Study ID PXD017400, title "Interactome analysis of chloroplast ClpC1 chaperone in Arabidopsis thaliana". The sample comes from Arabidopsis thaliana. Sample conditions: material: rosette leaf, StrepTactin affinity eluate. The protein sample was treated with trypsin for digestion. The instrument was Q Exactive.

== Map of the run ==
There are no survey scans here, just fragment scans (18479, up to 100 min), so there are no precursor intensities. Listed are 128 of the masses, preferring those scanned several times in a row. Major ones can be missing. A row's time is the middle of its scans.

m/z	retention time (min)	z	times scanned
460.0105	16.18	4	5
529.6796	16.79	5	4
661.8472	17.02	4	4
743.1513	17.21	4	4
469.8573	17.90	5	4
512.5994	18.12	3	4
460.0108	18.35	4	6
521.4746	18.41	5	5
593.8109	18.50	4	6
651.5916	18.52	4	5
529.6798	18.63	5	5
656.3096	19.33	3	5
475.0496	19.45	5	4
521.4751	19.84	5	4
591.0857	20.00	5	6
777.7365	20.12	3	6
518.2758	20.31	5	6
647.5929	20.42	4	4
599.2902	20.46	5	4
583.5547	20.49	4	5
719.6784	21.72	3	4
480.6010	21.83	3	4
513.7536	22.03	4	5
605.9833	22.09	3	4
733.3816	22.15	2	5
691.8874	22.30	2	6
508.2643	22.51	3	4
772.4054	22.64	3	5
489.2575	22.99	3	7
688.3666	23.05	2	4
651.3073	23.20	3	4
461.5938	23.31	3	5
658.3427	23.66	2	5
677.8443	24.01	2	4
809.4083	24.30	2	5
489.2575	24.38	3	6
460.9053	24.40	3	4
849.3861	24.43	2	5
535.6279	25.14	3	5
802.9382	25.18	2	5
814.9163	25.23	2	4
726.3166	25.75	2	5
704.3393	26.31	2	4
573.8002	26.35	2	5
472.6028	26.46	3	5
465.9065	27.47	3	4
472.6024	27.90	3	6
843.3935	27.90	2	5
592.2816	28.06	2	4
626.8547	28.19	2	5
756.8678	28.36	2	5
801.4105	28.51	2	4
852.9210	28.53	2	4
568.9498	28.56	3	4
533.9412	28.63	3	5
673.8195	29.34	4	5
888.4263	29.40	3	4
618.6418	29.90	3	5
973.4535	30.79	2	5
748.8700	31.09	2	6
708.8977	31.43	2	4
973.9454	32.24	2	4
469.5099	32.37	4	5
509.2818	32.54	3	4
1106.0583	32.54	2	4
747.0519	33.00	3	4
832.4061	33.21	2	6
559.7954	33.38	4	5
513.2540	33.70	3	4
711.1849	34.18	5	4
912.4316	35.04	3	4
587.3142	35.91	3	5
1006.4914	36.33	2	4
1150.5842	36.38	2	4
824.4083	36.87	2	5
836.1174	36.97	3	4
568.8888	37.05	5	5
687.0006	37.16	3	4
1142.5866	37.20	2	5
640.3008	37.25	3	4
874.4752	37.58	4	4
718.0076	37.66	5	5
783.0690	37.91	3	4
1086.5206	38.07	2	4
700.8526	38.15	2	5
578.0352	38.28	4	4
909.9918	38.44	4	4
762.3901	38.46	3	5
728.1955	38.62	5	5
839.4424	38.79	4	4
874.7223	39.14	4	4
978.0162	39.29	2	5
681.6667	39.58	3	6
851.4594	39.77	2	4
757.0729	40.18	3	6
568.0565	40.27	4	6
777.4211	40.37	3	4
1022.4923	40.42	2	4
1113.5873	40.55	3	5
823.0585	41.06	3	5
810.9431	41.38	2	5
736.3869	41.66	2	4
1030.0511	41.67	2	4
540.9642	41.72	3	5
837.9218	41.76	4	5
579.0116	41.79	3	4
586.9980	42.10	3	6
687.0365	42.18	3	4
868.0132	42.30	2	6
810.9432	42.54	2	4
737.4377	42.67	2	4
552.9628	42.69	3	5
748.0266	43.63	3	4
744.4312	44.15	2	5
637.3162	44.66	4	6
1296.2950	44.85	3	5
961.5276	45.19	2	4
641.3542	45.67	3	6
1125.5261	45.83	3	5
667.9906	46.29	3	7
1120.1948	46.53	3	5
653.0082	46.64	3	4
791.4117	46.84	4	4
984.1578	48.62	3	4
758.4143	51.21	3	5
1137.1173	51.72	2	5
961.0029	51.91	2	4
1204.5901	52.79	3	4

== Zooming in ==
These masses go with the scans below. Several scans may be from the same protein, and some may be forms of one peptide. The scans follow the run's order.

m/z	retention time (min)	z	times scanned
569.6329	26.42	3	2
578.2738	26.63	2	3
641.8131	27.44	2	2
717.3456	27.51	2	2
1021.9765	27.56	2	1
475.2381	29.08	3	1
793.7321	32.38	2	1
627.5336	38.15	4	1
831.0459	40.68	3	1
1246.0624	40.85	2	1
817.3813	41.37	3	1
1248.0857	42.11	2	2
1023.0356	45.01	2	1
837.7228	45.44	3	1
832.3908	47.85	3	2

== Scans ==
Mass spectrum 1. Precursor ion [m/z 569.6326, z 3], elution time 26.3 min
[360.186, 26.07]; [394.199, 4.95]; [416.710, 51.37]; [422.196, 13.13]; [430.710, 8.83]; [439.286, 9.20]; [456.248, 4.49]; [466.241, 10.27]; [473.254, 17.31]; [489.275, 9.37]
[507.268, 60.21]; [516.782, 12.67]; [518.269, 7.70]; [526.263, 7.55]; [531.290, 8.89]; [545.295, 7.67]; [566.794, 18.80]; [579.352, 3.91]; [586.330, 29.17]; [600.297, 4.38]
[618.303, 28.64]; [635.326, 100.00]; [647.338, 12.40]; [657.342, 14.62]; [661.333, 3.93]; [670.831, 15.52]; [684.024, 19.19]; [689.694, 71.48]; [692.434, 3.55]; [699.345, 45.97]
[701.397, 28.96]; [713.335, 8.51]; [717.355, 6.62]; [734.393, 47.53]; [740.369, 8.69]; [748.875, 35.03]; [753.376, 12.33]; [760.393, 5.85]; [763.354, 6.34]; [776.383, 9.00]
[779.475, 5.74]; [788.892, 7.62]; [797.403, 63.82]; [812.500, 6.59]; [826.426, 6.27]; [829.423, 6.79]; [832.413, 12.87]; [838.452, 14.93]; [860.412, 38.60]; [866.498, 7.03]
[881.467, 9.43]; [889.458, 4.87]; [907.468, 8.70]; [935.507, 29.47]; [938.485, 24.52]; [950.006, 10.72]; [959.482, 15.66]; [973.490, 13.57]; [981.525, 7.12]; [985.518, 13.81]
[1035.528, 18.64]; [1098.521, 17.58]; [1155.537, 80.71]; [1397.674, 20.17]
What it could be:
* IPVGK(cam)GC(cam)GFVQFANR, 90%
Source protein: Polyadenylate-binding protein RBP47A (RBP47A, F4I3B3)
Annotated peaks: 635.326 -> y5, 1155.537 -> y10, 797.403 -> y14^2, 507.268 -> y4, 734.393 -> y6, 699.345 -> y12^2, 748.875 -> y13^2, 618.303 -> y5-NH3, 938.485 -> y8, 1397.674 -> y12, 1098.521 -> y9, 670.831 -> y11^2, 973.490 -> b9, 881.467 -> y7, 740.369 -> y13-NH3^2, 788.892 -> y14-NH3^2, 826.426 -> b8

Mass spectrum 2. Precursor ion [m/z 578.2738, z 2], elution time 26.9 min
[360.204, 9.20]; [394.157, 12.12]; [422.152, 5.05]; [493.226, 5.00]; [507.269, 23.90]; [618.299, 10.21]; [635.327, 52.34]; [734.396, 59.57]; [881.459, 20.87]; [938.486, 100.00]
Compared with scan 1, the neutral mass is about 551.34 Da lighter. Shared peaks include scan 1's y4, y5, y6, y7 and y8. Moved by the same mass: scan 1's b9 to 422.152 (b4 here).
What it could be:
* GC(cam)GFVQFANR, 99%
Source protein: Polyadenylate-binding protein RBP47A (RBP47A, F4I3B3)
Annotated peaks: 938.486 -> y8, 734.396 -> y6, 635.327 -> y5, 507.269 -> y4, 881.459 -> y7, 394.157 -> a4, 618.299 -> y5-NH3, 360.204 -> y3, 422.152 -> b4

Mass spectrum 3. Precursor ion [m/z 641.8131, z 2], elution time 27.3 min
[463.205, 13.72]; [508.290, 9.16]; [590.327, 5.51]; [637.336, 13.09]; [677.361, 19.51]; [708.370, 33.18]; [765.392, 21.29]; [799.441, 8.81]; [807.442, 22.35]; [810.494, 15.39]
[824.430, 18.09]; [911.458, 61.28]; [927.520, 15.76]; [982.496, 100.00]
What it could be:
* NWASFSTGEKR, 99%
Source protein: Polyadenylate-binding protein RBP47A (RBP47A, F4I3B3) (or a close relative)
Annotated peaks: 982.496 -> y9, 911.458 -> y8, 677.361 -> y6, 824.430 -> y7, 590.327 -> y5

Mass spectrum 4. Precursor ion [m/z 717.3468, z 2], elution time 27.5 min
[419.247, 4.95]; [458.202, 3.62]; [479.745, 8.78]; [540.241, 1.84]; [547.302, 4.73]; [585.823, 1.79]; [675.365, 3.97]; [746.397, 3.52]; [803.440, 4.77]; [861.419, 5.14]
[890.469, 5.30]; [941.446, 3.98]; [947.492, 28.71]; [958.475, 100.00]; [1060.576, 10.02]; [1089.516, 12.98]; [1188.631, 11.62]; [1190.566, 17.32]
What it could be:
* SGVTMPNAEQPFR, 99%
Source protein: Polyadenylate-binding protein RBP47A (RBP47A, F4I3B3)
Annotated peaks: 958.475 -> y8, 1190.566 -> y10, 1089.516 -> y9, 479.745 -> y8^2, 861.419 -> y7, 419.247 -> y3, 547.302 -> y4, 941.446 -> y8-NH3, 458.202 -> b5-H2O, 540.241 -> internal PNAEQ

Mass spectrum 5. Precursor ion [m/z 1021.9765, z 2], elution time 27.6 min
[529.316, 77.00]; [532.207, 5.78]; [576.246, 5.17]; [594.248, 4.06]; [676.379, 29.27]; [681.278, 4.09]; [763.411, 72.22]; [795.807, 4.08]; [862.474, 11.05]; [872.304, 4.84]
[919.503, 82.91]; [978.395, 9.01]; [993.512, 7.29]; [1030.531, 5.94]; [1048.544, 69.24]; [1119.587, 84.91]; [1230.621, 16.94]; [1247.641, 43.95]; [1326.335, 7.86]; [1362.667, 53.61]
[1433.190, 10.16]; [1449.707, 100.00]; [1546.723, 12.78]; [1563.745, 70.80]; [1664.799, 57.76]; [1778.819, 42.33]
What it could be:
* TYNTNSDQAEGVSFPVASR, 99%
Source protein: Monofunctional riboflavin biosynthesis protein RIBA 2, chloroplastic (RIBA2, Q6NLQ7)
Annotated peaks: 1449.707 -> y14, 1119.587 -> y11, 919.503 -> y9, 529.316 -> y5, 763.411 -> y7, 1563.745 -> y15, 1048.544 -> y10, 1664.799 -> y16, 1362.667 -> y13, 1247.641 -> y12, 1778.819 -> y17, 676.379 -> y6, 1230.621 -> y12-NH3, 1546.723 -> y15-NH3, 862.474 -> y8, 978.395 -> b9-NH3, 1030.531 -> y10-H2O, 576.246 -> b5-H2O, 681.278 -> b6, 594.248 -> b5

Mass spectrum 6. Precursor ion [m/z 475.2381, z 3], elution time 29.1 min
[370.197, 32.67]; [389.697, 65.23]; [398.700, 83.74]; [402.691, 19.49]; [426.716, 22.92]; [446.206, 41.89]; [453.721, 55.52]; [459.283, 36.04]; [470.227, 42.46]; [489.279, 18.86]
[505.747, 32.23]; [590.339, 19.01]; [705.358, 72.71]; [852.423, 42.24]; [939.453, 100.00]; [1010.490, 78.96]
What it could be:
* LNWASFS(fo)TGEKR, 20%
* LNWASFST(fo)GEKR, 15%
* anything else, 65%
The fragments leave the site open.
Source protein: Polyadenylate-binding protein RBP47A (RBP47A, F4I3B3) (or a close relative), if the peptide is right
Annotated peaks under the best match: 939.453 -> y8, 1010.490 -> y9, 705.358 -> y6, 470.227 -> y8^2, 852.423 -> y7, 505.747 -> y9^2, 426.716 -> y7^2, 489.279 -> y4

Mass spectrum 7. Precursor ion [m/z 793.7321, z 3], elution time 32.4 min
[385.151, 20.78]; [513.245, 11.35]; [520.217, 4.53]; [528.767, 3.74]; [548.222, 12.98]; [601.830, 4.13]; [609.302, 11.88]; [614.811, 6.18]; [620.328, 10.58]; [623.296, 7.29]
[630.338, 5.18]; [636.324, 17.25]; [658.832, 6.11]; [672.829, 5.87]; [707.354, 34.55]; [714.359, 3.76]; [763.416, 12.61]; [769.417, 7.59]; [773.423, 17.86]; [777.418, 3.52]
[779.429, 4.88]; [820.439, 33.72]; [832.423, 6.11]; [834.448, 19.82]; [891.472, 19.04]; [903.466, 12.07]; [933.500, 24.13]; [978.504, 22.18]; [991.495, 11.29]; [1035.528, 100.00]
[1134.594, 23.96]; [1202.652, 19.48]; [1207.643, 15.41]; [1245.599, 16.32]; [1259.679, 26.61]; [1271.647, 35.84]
What it could be:
* FLHDPSKDTGFVGSALSSNMIR, 90%
Source protein: Selenium-binding protein 1 (SBP1, O23264)
Annotated peaks: 1035.528 -> y10, 707.354 -> y6, 820.439 -> y7, 1134.594 -> y11, 978.504 -> y9, 891.472 -> y8, 1245.599 -> b11, 513.245 -> b4, 991.495 -> y19^2, 620.328 -> y5, 623.296 -> b11^2, 672.829 -> b12^2

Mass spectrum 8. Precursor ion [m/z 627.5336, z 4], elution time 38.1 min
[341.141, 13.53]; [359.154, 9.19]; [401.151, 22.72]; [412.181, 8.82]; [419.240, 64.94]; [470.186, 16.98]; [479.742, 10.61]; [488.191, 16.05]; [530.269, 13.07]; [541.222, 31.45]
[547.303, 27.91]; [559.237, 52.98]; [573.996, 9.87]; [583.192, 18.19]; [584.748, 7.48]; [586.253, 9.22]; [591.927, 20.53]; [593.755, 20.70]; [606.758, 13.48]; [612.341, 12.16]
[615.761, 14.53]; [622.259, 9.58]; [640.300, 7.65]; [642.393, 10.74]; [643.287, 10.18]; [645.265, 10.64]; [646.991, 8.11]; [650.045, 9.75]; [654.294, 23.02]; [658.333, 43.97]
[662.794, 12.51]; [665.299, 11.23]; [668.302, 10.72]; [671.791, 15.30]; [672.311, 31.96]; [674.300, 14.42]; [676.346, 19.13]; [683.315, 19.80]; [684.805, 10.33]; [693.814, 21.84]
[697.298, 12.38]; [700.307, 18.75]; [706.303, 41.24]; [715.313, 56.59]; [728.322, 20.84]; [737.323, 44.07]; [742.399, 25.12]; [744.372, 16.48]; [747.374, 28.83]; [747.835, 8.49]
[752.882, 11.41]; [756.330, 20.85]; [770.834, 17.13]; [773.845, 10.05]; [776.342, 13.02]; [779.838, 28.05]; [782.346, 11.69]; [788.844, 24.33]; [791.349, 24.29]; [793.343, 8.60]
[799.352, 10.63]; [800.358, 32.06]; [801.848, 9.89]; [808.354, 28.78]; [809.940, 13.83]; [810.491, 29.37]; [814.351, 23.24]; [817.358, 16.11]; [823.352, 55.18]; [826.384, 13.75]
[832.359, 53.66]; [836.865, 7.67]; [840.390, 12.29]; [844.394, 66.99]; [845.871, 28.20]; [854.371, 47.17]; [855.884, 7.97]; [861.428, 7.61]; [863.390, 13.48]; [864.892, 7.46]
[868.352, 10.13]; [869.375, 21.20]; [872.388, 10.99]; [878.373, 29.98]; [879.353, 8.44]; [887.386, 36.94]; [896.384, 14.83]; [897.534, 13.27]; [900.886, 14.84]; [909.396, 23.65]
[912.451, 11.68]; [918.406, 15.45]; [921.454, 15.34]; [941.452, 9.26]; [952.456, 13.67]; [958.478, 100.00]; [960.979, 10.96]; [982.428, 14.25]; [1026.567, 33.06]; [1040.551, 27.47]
What it could be: unknown

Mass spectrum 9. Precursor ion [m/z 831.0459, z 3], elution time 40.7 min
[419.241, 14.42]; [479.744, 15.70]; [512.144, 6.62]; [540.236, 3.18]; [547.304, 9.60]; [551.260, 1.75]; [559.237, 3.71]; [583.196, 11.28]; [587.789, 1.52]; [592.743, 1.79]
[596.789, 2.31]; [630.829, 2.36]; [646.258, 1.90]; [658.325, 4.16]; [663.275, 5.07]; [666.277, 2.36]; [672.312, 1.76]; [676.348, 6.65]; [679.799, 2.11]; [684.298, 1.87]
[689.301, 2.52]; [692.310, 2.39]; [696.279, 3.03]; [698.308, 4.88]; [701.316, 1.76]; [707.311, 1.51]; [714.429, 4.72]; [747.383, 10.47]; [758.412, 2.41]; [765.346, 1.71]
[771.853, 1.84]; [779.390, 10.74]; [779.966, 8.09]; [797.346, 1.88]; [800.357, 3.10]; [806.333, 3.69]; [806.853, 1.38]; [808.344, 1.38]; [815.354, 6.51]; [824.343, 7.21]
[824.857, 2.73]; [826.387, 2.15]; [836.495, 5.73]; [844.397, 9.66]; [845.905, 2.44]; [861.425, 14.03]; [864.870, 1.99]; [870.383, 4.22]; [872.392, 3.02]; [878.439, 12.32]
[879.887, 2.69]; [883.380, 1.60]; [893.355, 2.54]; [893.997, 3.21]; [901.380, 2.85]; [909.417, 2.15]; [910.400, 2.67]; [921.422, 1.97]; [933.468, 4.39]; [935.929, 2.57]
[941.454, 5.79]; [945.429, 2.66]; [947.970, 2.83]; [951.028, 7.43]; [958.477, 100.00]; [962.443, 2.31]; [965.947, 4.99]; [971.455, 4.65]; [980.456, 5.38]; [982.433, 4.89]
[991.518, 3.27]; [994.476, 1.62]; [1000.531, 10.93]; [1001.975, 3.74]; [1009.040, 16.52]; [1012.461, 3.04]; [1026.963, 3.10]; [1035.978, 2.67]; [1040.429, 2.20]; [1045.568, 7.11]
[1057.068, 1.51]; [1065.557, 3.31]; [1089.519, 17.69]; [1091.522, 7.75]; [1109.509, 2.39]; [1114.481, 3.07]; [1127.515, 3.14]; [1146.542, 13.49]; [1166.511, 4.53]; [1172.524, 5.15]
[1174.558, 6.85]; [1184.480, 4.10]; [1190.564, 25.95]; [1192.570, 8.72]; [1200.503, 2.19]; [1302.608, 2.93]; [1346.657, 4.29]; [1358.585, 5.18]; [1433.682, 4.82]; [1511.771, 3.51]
Relative to scan 4, the neutral mass is about 1057.44 Da heavier. Shared peaks include that scan's y3, y4, y7, y8, y8^2, y9 and y10.
What it could be:
* SAAEEALQSFSGVTMPNAEQPFR and an aluminium ion in place of three protons (+23.958 Da), position not fixed by the fragments, 90%
Source protein: Polyadenylate-binding protein RBP47A (RBP47A, F4I3B3)
Annotated peaks: 958.477 -> y8, 1190.564 -> y10, 1089.519 -> y9, 479.744 -> y8^2, 419.241 -> y3, 861.425 -> y7, 583.196 -> b6, 747.383 -> y6, 844.397 -> y7-NH3, 547.304 -> y4, 824.343 -> b8, 676.348 -> y5, 941.454 -> y8-NH3, 1433.682 -> y13, 1346.657 -> y12, 658.325 -> y5-H2O, 1184.480 -> b12-H2O, 806.333 -> b8-H2O, 696.279 -> b7, 893.355 -> b9-H2O, 1040.429 -> b10-H2O

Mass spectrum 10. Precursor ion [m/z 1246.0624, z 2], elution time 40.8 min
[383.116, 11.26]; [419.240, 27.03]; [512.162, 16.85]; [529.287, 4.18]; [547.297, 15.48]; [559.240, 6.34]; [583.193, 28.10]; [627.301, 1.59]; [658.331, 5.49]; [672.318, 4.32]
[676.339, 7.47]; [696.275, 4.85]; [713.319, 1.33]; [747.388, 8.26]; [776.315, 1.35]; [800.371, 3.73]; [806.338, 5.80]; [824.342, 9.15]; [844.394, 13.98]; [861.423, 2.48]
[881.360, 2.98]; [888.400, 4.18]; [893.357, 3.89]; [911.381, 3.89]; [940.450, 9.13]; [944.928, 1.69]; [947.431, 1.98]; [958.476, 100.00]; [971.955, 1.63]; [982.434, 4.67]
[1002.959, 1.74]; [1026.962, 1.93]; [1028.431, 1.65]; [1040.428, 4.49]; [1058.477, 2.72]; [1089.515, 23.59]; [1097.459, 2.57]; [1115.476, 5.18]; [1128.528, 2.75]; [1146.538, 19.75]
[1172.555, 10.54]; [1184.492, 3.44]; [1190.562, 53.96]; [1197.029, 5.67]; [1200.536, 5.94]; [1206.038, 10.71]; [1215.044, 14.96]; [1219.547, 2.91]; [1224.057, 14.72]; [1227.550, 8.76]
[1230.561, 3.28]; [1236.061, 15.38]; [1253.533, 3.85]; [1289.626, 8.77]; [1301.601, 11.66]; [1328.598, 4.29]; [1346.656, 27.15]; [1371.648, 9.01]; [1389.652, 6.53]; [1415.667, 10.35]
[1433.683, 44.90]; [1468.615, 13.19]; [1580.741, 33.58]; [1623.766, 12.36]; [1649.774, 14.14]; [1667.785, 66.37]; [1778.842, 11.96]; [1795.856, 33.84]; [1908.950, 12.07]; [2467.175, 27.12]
Same neutral mass as scan 9, at another charge and at about the same time. Shared peaks include that scan's y5, y6, y7, y8, y9, y10, y12 and y13.
What it could be:
* SAAEEALQSFSGVTMPNAEQPFR and an aluminium ion in place of three protons (+23.958 Da), position not fixed by the fragments, 90%
Source protein: Polyadenylate-binding protein RBP47A (RBP47A, F4I3B3)
Annotated peaks: 958.476 -> y8, 1667.785 -> y15, 1190.562 -> y10, 1433.683 -> y13, 1795.856 -> y16, 1580.741 -> y14, 583.193 -> b6, 1346.656 -> y12, 419.240 -> y3, 1089.515 -> y9, 512.162 -> b5, 547.297 -> y4, 1649.774 -> y15-H2O, 844.394 -> y7-NH3, 1908.950 -> y17, 1778.842 -> y16-NH3, 383.116 -> b4, 1172.555 -> y10-H2O, 1415.667 -> y13-H2O, 824.342 -> b8, 940.450 -> y8-H2O, 1289.626 -> y11, 747.388 -> y6, 676.339 -> y5, 806.338 -> b8-H2O, 658.331 -> y5-H2O, 696.275 -> b7, 1040.428 -> b10-H2O, 529.287 -> y4-H2O, 911.381 -> b9, 893.357 -> b9-H2O, 1184.492 -> b12-H2O, 861.423 -> y7

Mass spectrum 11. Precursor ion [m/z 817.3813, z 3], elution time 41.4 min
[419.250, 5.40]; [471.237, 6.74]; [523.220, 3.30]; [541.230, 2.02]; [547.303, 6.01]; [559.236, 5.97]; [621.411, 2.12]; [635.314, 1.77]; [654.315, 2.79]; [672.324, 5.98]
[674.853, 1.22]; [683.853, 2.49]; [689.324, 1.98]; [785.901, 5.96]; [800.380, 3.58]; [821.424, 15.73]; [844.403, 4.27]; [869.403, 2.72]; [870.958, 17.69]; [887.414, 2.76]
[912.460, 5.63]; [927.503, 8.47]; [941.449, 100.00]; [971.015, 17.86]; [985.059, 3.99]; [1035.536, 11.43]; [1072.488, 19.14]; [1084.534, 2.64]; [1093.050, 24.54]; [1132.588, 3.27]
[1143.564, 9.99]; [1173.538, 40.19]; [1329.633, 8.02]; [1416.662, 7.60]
What it could be:
* SAAEEALQSFSGVTMPN(-nh3)AEQPFR, 70%
* anything else, 30%
Source protein: Polyadenylate-binding protein RBP47A (RBP47A, F4I3B3), if the peptide is right
Annotated peaks: 941.449 -> y8, 1173.538 -> y10, 1072.488 -> y9, 1329.633 -> y12, 1416.662 -> y13, 547.303 -> y4, 672.324 -> b7, 559.236 -> b6, 844.403 -> y7, 800.380 -> b8, 654.315 -> b7-H2O, 887.414 -> b9, 869.403 -> b9-H2O, 541.230 -> b6-H2O

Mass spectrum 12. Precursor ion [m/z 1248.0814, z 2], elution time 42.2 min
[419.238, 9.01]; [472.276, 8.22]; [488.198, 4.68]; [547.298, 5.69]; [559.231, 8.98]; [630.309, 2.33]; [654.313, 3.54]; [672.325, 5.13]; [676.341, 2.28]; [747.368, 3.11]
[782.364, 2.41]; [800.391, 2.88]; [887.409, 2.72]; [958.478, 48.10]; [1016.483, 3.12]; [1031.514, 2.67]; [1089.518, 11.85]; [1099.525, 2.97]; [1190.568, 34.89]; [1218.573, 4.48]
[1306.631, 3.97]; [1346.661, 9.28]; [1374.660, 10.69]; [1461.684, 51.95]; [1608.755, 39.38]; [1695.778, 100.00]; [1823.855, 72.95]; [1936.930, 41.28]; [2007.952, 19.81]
Compared with scan 9, this peptide measures about 4.03 Da heavier. Shared peaks include scan 9's y3, y4, y5, y6, y8, y9, y10 and y12.
What it could be:
* SAAEEALQSFS(fo)GVTMPNAEQPFR, 85%
* anything else, 15%
Source protein: Polyadenylate-binding protein RBP47A (RBP47A, F4I3B3)
Annotated peaks: 1695.778 -> y15, 1823.855 -> y16, 1461.684 -> y13, 958.478 -> y8, 1936.930 -> y17, 1608.755 -> y14, 1190.568 -> y10, 2007.952 -> y18, 1089.518 -> y9, 1346.661 -> y12, 419.238 -> y3, 559.231 -> b6, 547.298 -> y4, 672.325 -> b7, 488.198 -> b5, 654.313 -> b7-H2O, 1016.483 -> b10-H2O, 747.368 -> y6, 800.391 -> b8, 887.409 -> b9, 782.364 -> b8-H2O, 676.341 -> y5

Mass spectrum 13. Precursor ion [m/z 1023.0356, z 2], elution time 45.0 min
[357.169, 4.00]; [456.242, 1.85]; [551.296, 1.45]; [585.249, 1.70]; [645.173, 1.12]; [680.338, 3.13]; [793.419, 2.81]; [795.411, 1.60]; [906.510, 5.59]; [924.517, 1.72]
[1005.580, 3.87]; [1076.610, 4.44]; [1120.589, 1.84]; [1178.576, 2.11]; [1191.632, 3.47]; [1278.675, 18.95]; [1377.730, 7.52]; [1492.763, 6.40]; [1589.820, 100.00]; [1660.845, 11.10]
What it could be:
* VGDLAPDVSDAVLLETFAGR, 99%
Source protein: Polyadenylate-binding protein RBP47A (RBP47A, F4I3B3)
Annotated peaks: 1589.820 -> y15, 1278.675 -> y12, 1660.845 -> y16, 1377.730 -> y13, 1492.763 -> y14, 906.510 -> y8, 1076.610 -> y10, 1005.580 -> y9, 1191.632 -> y11, 680.338 -> y6, 793.419 -> y7, 456.242 -> b5, 585.249 -> internal PDVSDA, 795.411 -> y15^2, 551.296 -> y5

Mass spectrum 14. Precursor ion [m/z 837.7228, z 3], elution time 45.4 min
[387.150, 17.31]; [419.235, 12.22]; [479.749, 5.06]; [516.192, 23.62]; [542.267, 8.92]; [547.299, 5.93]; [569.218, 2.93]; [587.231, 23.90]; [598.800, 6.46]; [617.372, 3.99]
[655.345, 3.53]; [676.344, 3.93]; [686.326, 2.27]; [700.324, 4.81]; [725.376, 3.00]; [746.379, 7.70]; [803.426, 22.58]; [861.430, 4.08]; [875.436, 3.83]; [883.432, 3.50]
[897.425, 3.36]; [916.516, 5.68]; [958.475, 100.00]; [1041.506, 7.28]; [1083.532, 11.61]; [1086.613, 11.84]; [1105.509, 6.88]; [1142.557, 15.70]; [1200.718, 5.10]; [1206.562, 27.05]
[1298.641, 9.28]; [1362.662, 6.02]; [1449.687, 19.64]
Compared with scan 12, the neutral mass is about 16.00 Da heavier. Recurring here: that scan's y3, y4, y5 and y8. Shifted by that mass: that scan's y9 to 1105.509, y10 to 1206.562, y12 to 1362.662.
What it could be:
* (fo)-SAAEEALQSFSGVTM(ox)PNAEQPFR, 75%
* S(fo)AAEEALQSFSGVTM(ox)PNAEQPFR, 10%
* anything else, 15%
The fragments leave the site open.
Source protein: Polyadenylate-binding protein RBP47A (RBP47A, F4I3B3)
Annotated peaks under the best match: 958.475 -> y8, 1206.562 -> y10, 587.231 -> b6, 516.192 -> b5, 1449.687 -> y13, 387.150 -> b4, 1142.557 -> y10-CH4SO, 419.235 -> y3, 1105.509 -> y9, 1362.662 -> y12, 547.299 -> y4, 479.749 -> y8^2, 700.324 -> b7, 861.430 -> y7, 676.344 -> y5, 897.425 -> y16-H2O^2, 569.218 -> b6-H2O

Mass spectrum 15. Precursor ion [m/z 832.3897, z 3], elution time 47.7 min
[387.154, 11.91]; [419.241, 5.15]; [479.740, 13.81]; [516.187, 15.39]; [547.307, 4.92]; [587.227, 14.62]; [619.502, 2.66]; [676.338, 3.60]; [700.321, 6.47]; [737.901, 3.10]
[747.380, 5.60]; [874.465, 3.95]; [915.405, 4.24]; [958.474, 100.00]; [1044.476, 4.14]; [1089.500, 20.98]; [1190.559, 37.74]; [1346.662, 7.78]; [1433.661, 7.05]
Same neutral mass as scan 12, at another charge, but 5 min later. A modification may sit on another residue here, which would move the fragments between the two sites. Recurring here: scan 12's y3, y4, y5, y6, y8, y9, y10 and y12.
What it could be:
* (fo)-SAAEEALQSFSGVTMPNAEQPFR, 75%
* S(fo)AAEEALQSFSGVTMPNAEQPFR, 15%
* anything else, 10%
The fragments leave the site open.
Source protein: Polyadenylate-binding protein RBP47A (RBP47A, F4I3B3)
Annotated peaks under the best match: 958.474 -> y8, 1190.559 -> y10, 1089.500 -> y9, 516.187 -> b5, 587.227 -> b6, 479.740 -> y8^2, 387.154 -> b4, 1346.662 -> y12, 1433.661 -> y13, 700.321 -> b7, 747.380 -> y6, 419.241 -> y3, 547.307 -> y4, 915.405 -> b9, 1044.476 -> b10-H2O, 676.338 -> y5

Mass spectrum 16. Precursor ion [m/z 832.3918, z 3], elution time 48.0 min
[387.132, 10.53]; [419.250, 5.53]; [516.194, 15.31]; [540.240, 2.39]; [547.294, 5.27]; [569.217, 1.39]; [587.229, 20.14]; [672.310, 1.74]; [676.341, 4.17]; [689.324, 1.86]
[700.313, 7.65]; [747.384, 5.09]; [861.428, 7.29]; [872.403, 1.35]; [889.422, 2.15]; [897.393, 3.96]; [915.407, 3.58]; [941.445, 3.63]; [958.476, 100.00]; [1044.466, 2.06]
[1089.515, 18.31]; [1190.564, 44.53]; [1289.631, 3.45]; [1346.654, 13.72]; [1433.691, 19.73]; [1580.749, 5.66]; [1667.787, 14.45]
Same neutral mass as scan 12, in a different charge state, but 6 min later. A modification may sit on another residue here, which would move the fragments between the two sites. Shared peaks include that scan's y4, y5, y6, y8, y9, y10 and y12.
What it could be:
* S(fo)AAEEALQSFSGVTMPNAEQPFR, 55%
* (fo)-SAAEEALQSFSGVTMPNAEQPFR, 20%
* anything else, 25%
The fragments leave the site open.
Source protein: Polyadenylate-binding protein RBP47A (RBP47A, F4I3B3), if the peptide is right
Annotated peaks under the best match: 958.476 -> y8, 1190.564 -> y10, 587.229 -> b6, 1433.691 -> y13, 1089.515 -> y9, 516.194 -> b5, 1667.787 -> y15, 1346.654 -> y12, 700.313 -> b7, 861.428 -> y7, 1580.749 -> y14, 547.294 -> y4, 747.384 -> y6, 676.341 -> y5, 897.393 -> b9-H2O, 941.445 -> y8-NH3, 915.407 -> b9, 1289.631 -> y11, 540.240 -> internal PNAEQ, 889.422 -> y16-H2O^2, 1044.466 -> b10-H2O, 569.217 -> b6-H2O

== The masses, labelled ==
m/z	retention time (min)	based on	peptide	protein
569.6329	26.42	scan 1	IPVGK(cam)GC(cam)GFVQFANR	RBP47A
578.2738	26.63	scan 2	GC(cam)GFVQFANR	RBP47A
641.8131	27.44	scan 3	NWASFSTGEKR	RBP47A (or a close relative)
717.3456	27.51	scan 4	SGVTMPNAEQPFR	RBP47A
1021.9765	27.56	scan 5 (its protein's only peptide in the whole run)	TYNTNSDQAEGVSFPVASR	RIBA2 (rests on one peptide)
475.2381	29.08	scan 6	LNWASFS(fo)TGEKR (only a guess)	RBP47A (or a close relative), if the peptide is right
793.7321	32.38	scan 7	FLHDPSKDTGFVGSALSSNMIR	SBP1
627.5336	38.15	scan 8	unlabelled	-
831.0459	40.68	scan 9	SAAEEALQSFSGVTMPNAEQPFR, carrying an aluminium ion in place of three protons (+23.958 Da) at an undetermined site	RBP47A
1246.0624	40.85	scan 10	SAAEEALQSFSGVTMPNAEQPFR + an aluminium ion in place of three protons (+23.958 Da) (site open)	RBP47A
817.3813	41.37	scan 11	SAAEEALQSFSGVTMPN(-nh3)AEQPFR (uncertain)	RBP47A, if the peptide is right
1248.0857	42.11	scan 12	SAAEEALQSFS(fo)GVTMPNAEQPFR	RBP47A
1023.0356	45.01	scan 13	VGDLAPDVSDAVLLETFAGR	RBP47A
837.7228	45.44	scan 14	(fo)-SAAEEALQSFSGVTM(ox)PNAEQPFR (site uncertain)	RBP47A
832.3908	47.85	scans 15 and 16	(fo)-SAAEEALQSFSGVTMPNAEQPFR (site uncertain)	RBP47A

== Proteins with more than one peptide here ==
- Scans 1, 2, 3, 4, 9, 10, 12, 13, 14 and 15: 6 peptides of Polyadenylate-binding protein RBP47A (RBP47A, F4I3B3). These scans cover residues 171-193, 195-205, 217-236 and 358-372 of its 445 residues. 1 of the peptides could also come from a close relative. Scans 6, 11 and 16 may belong here too.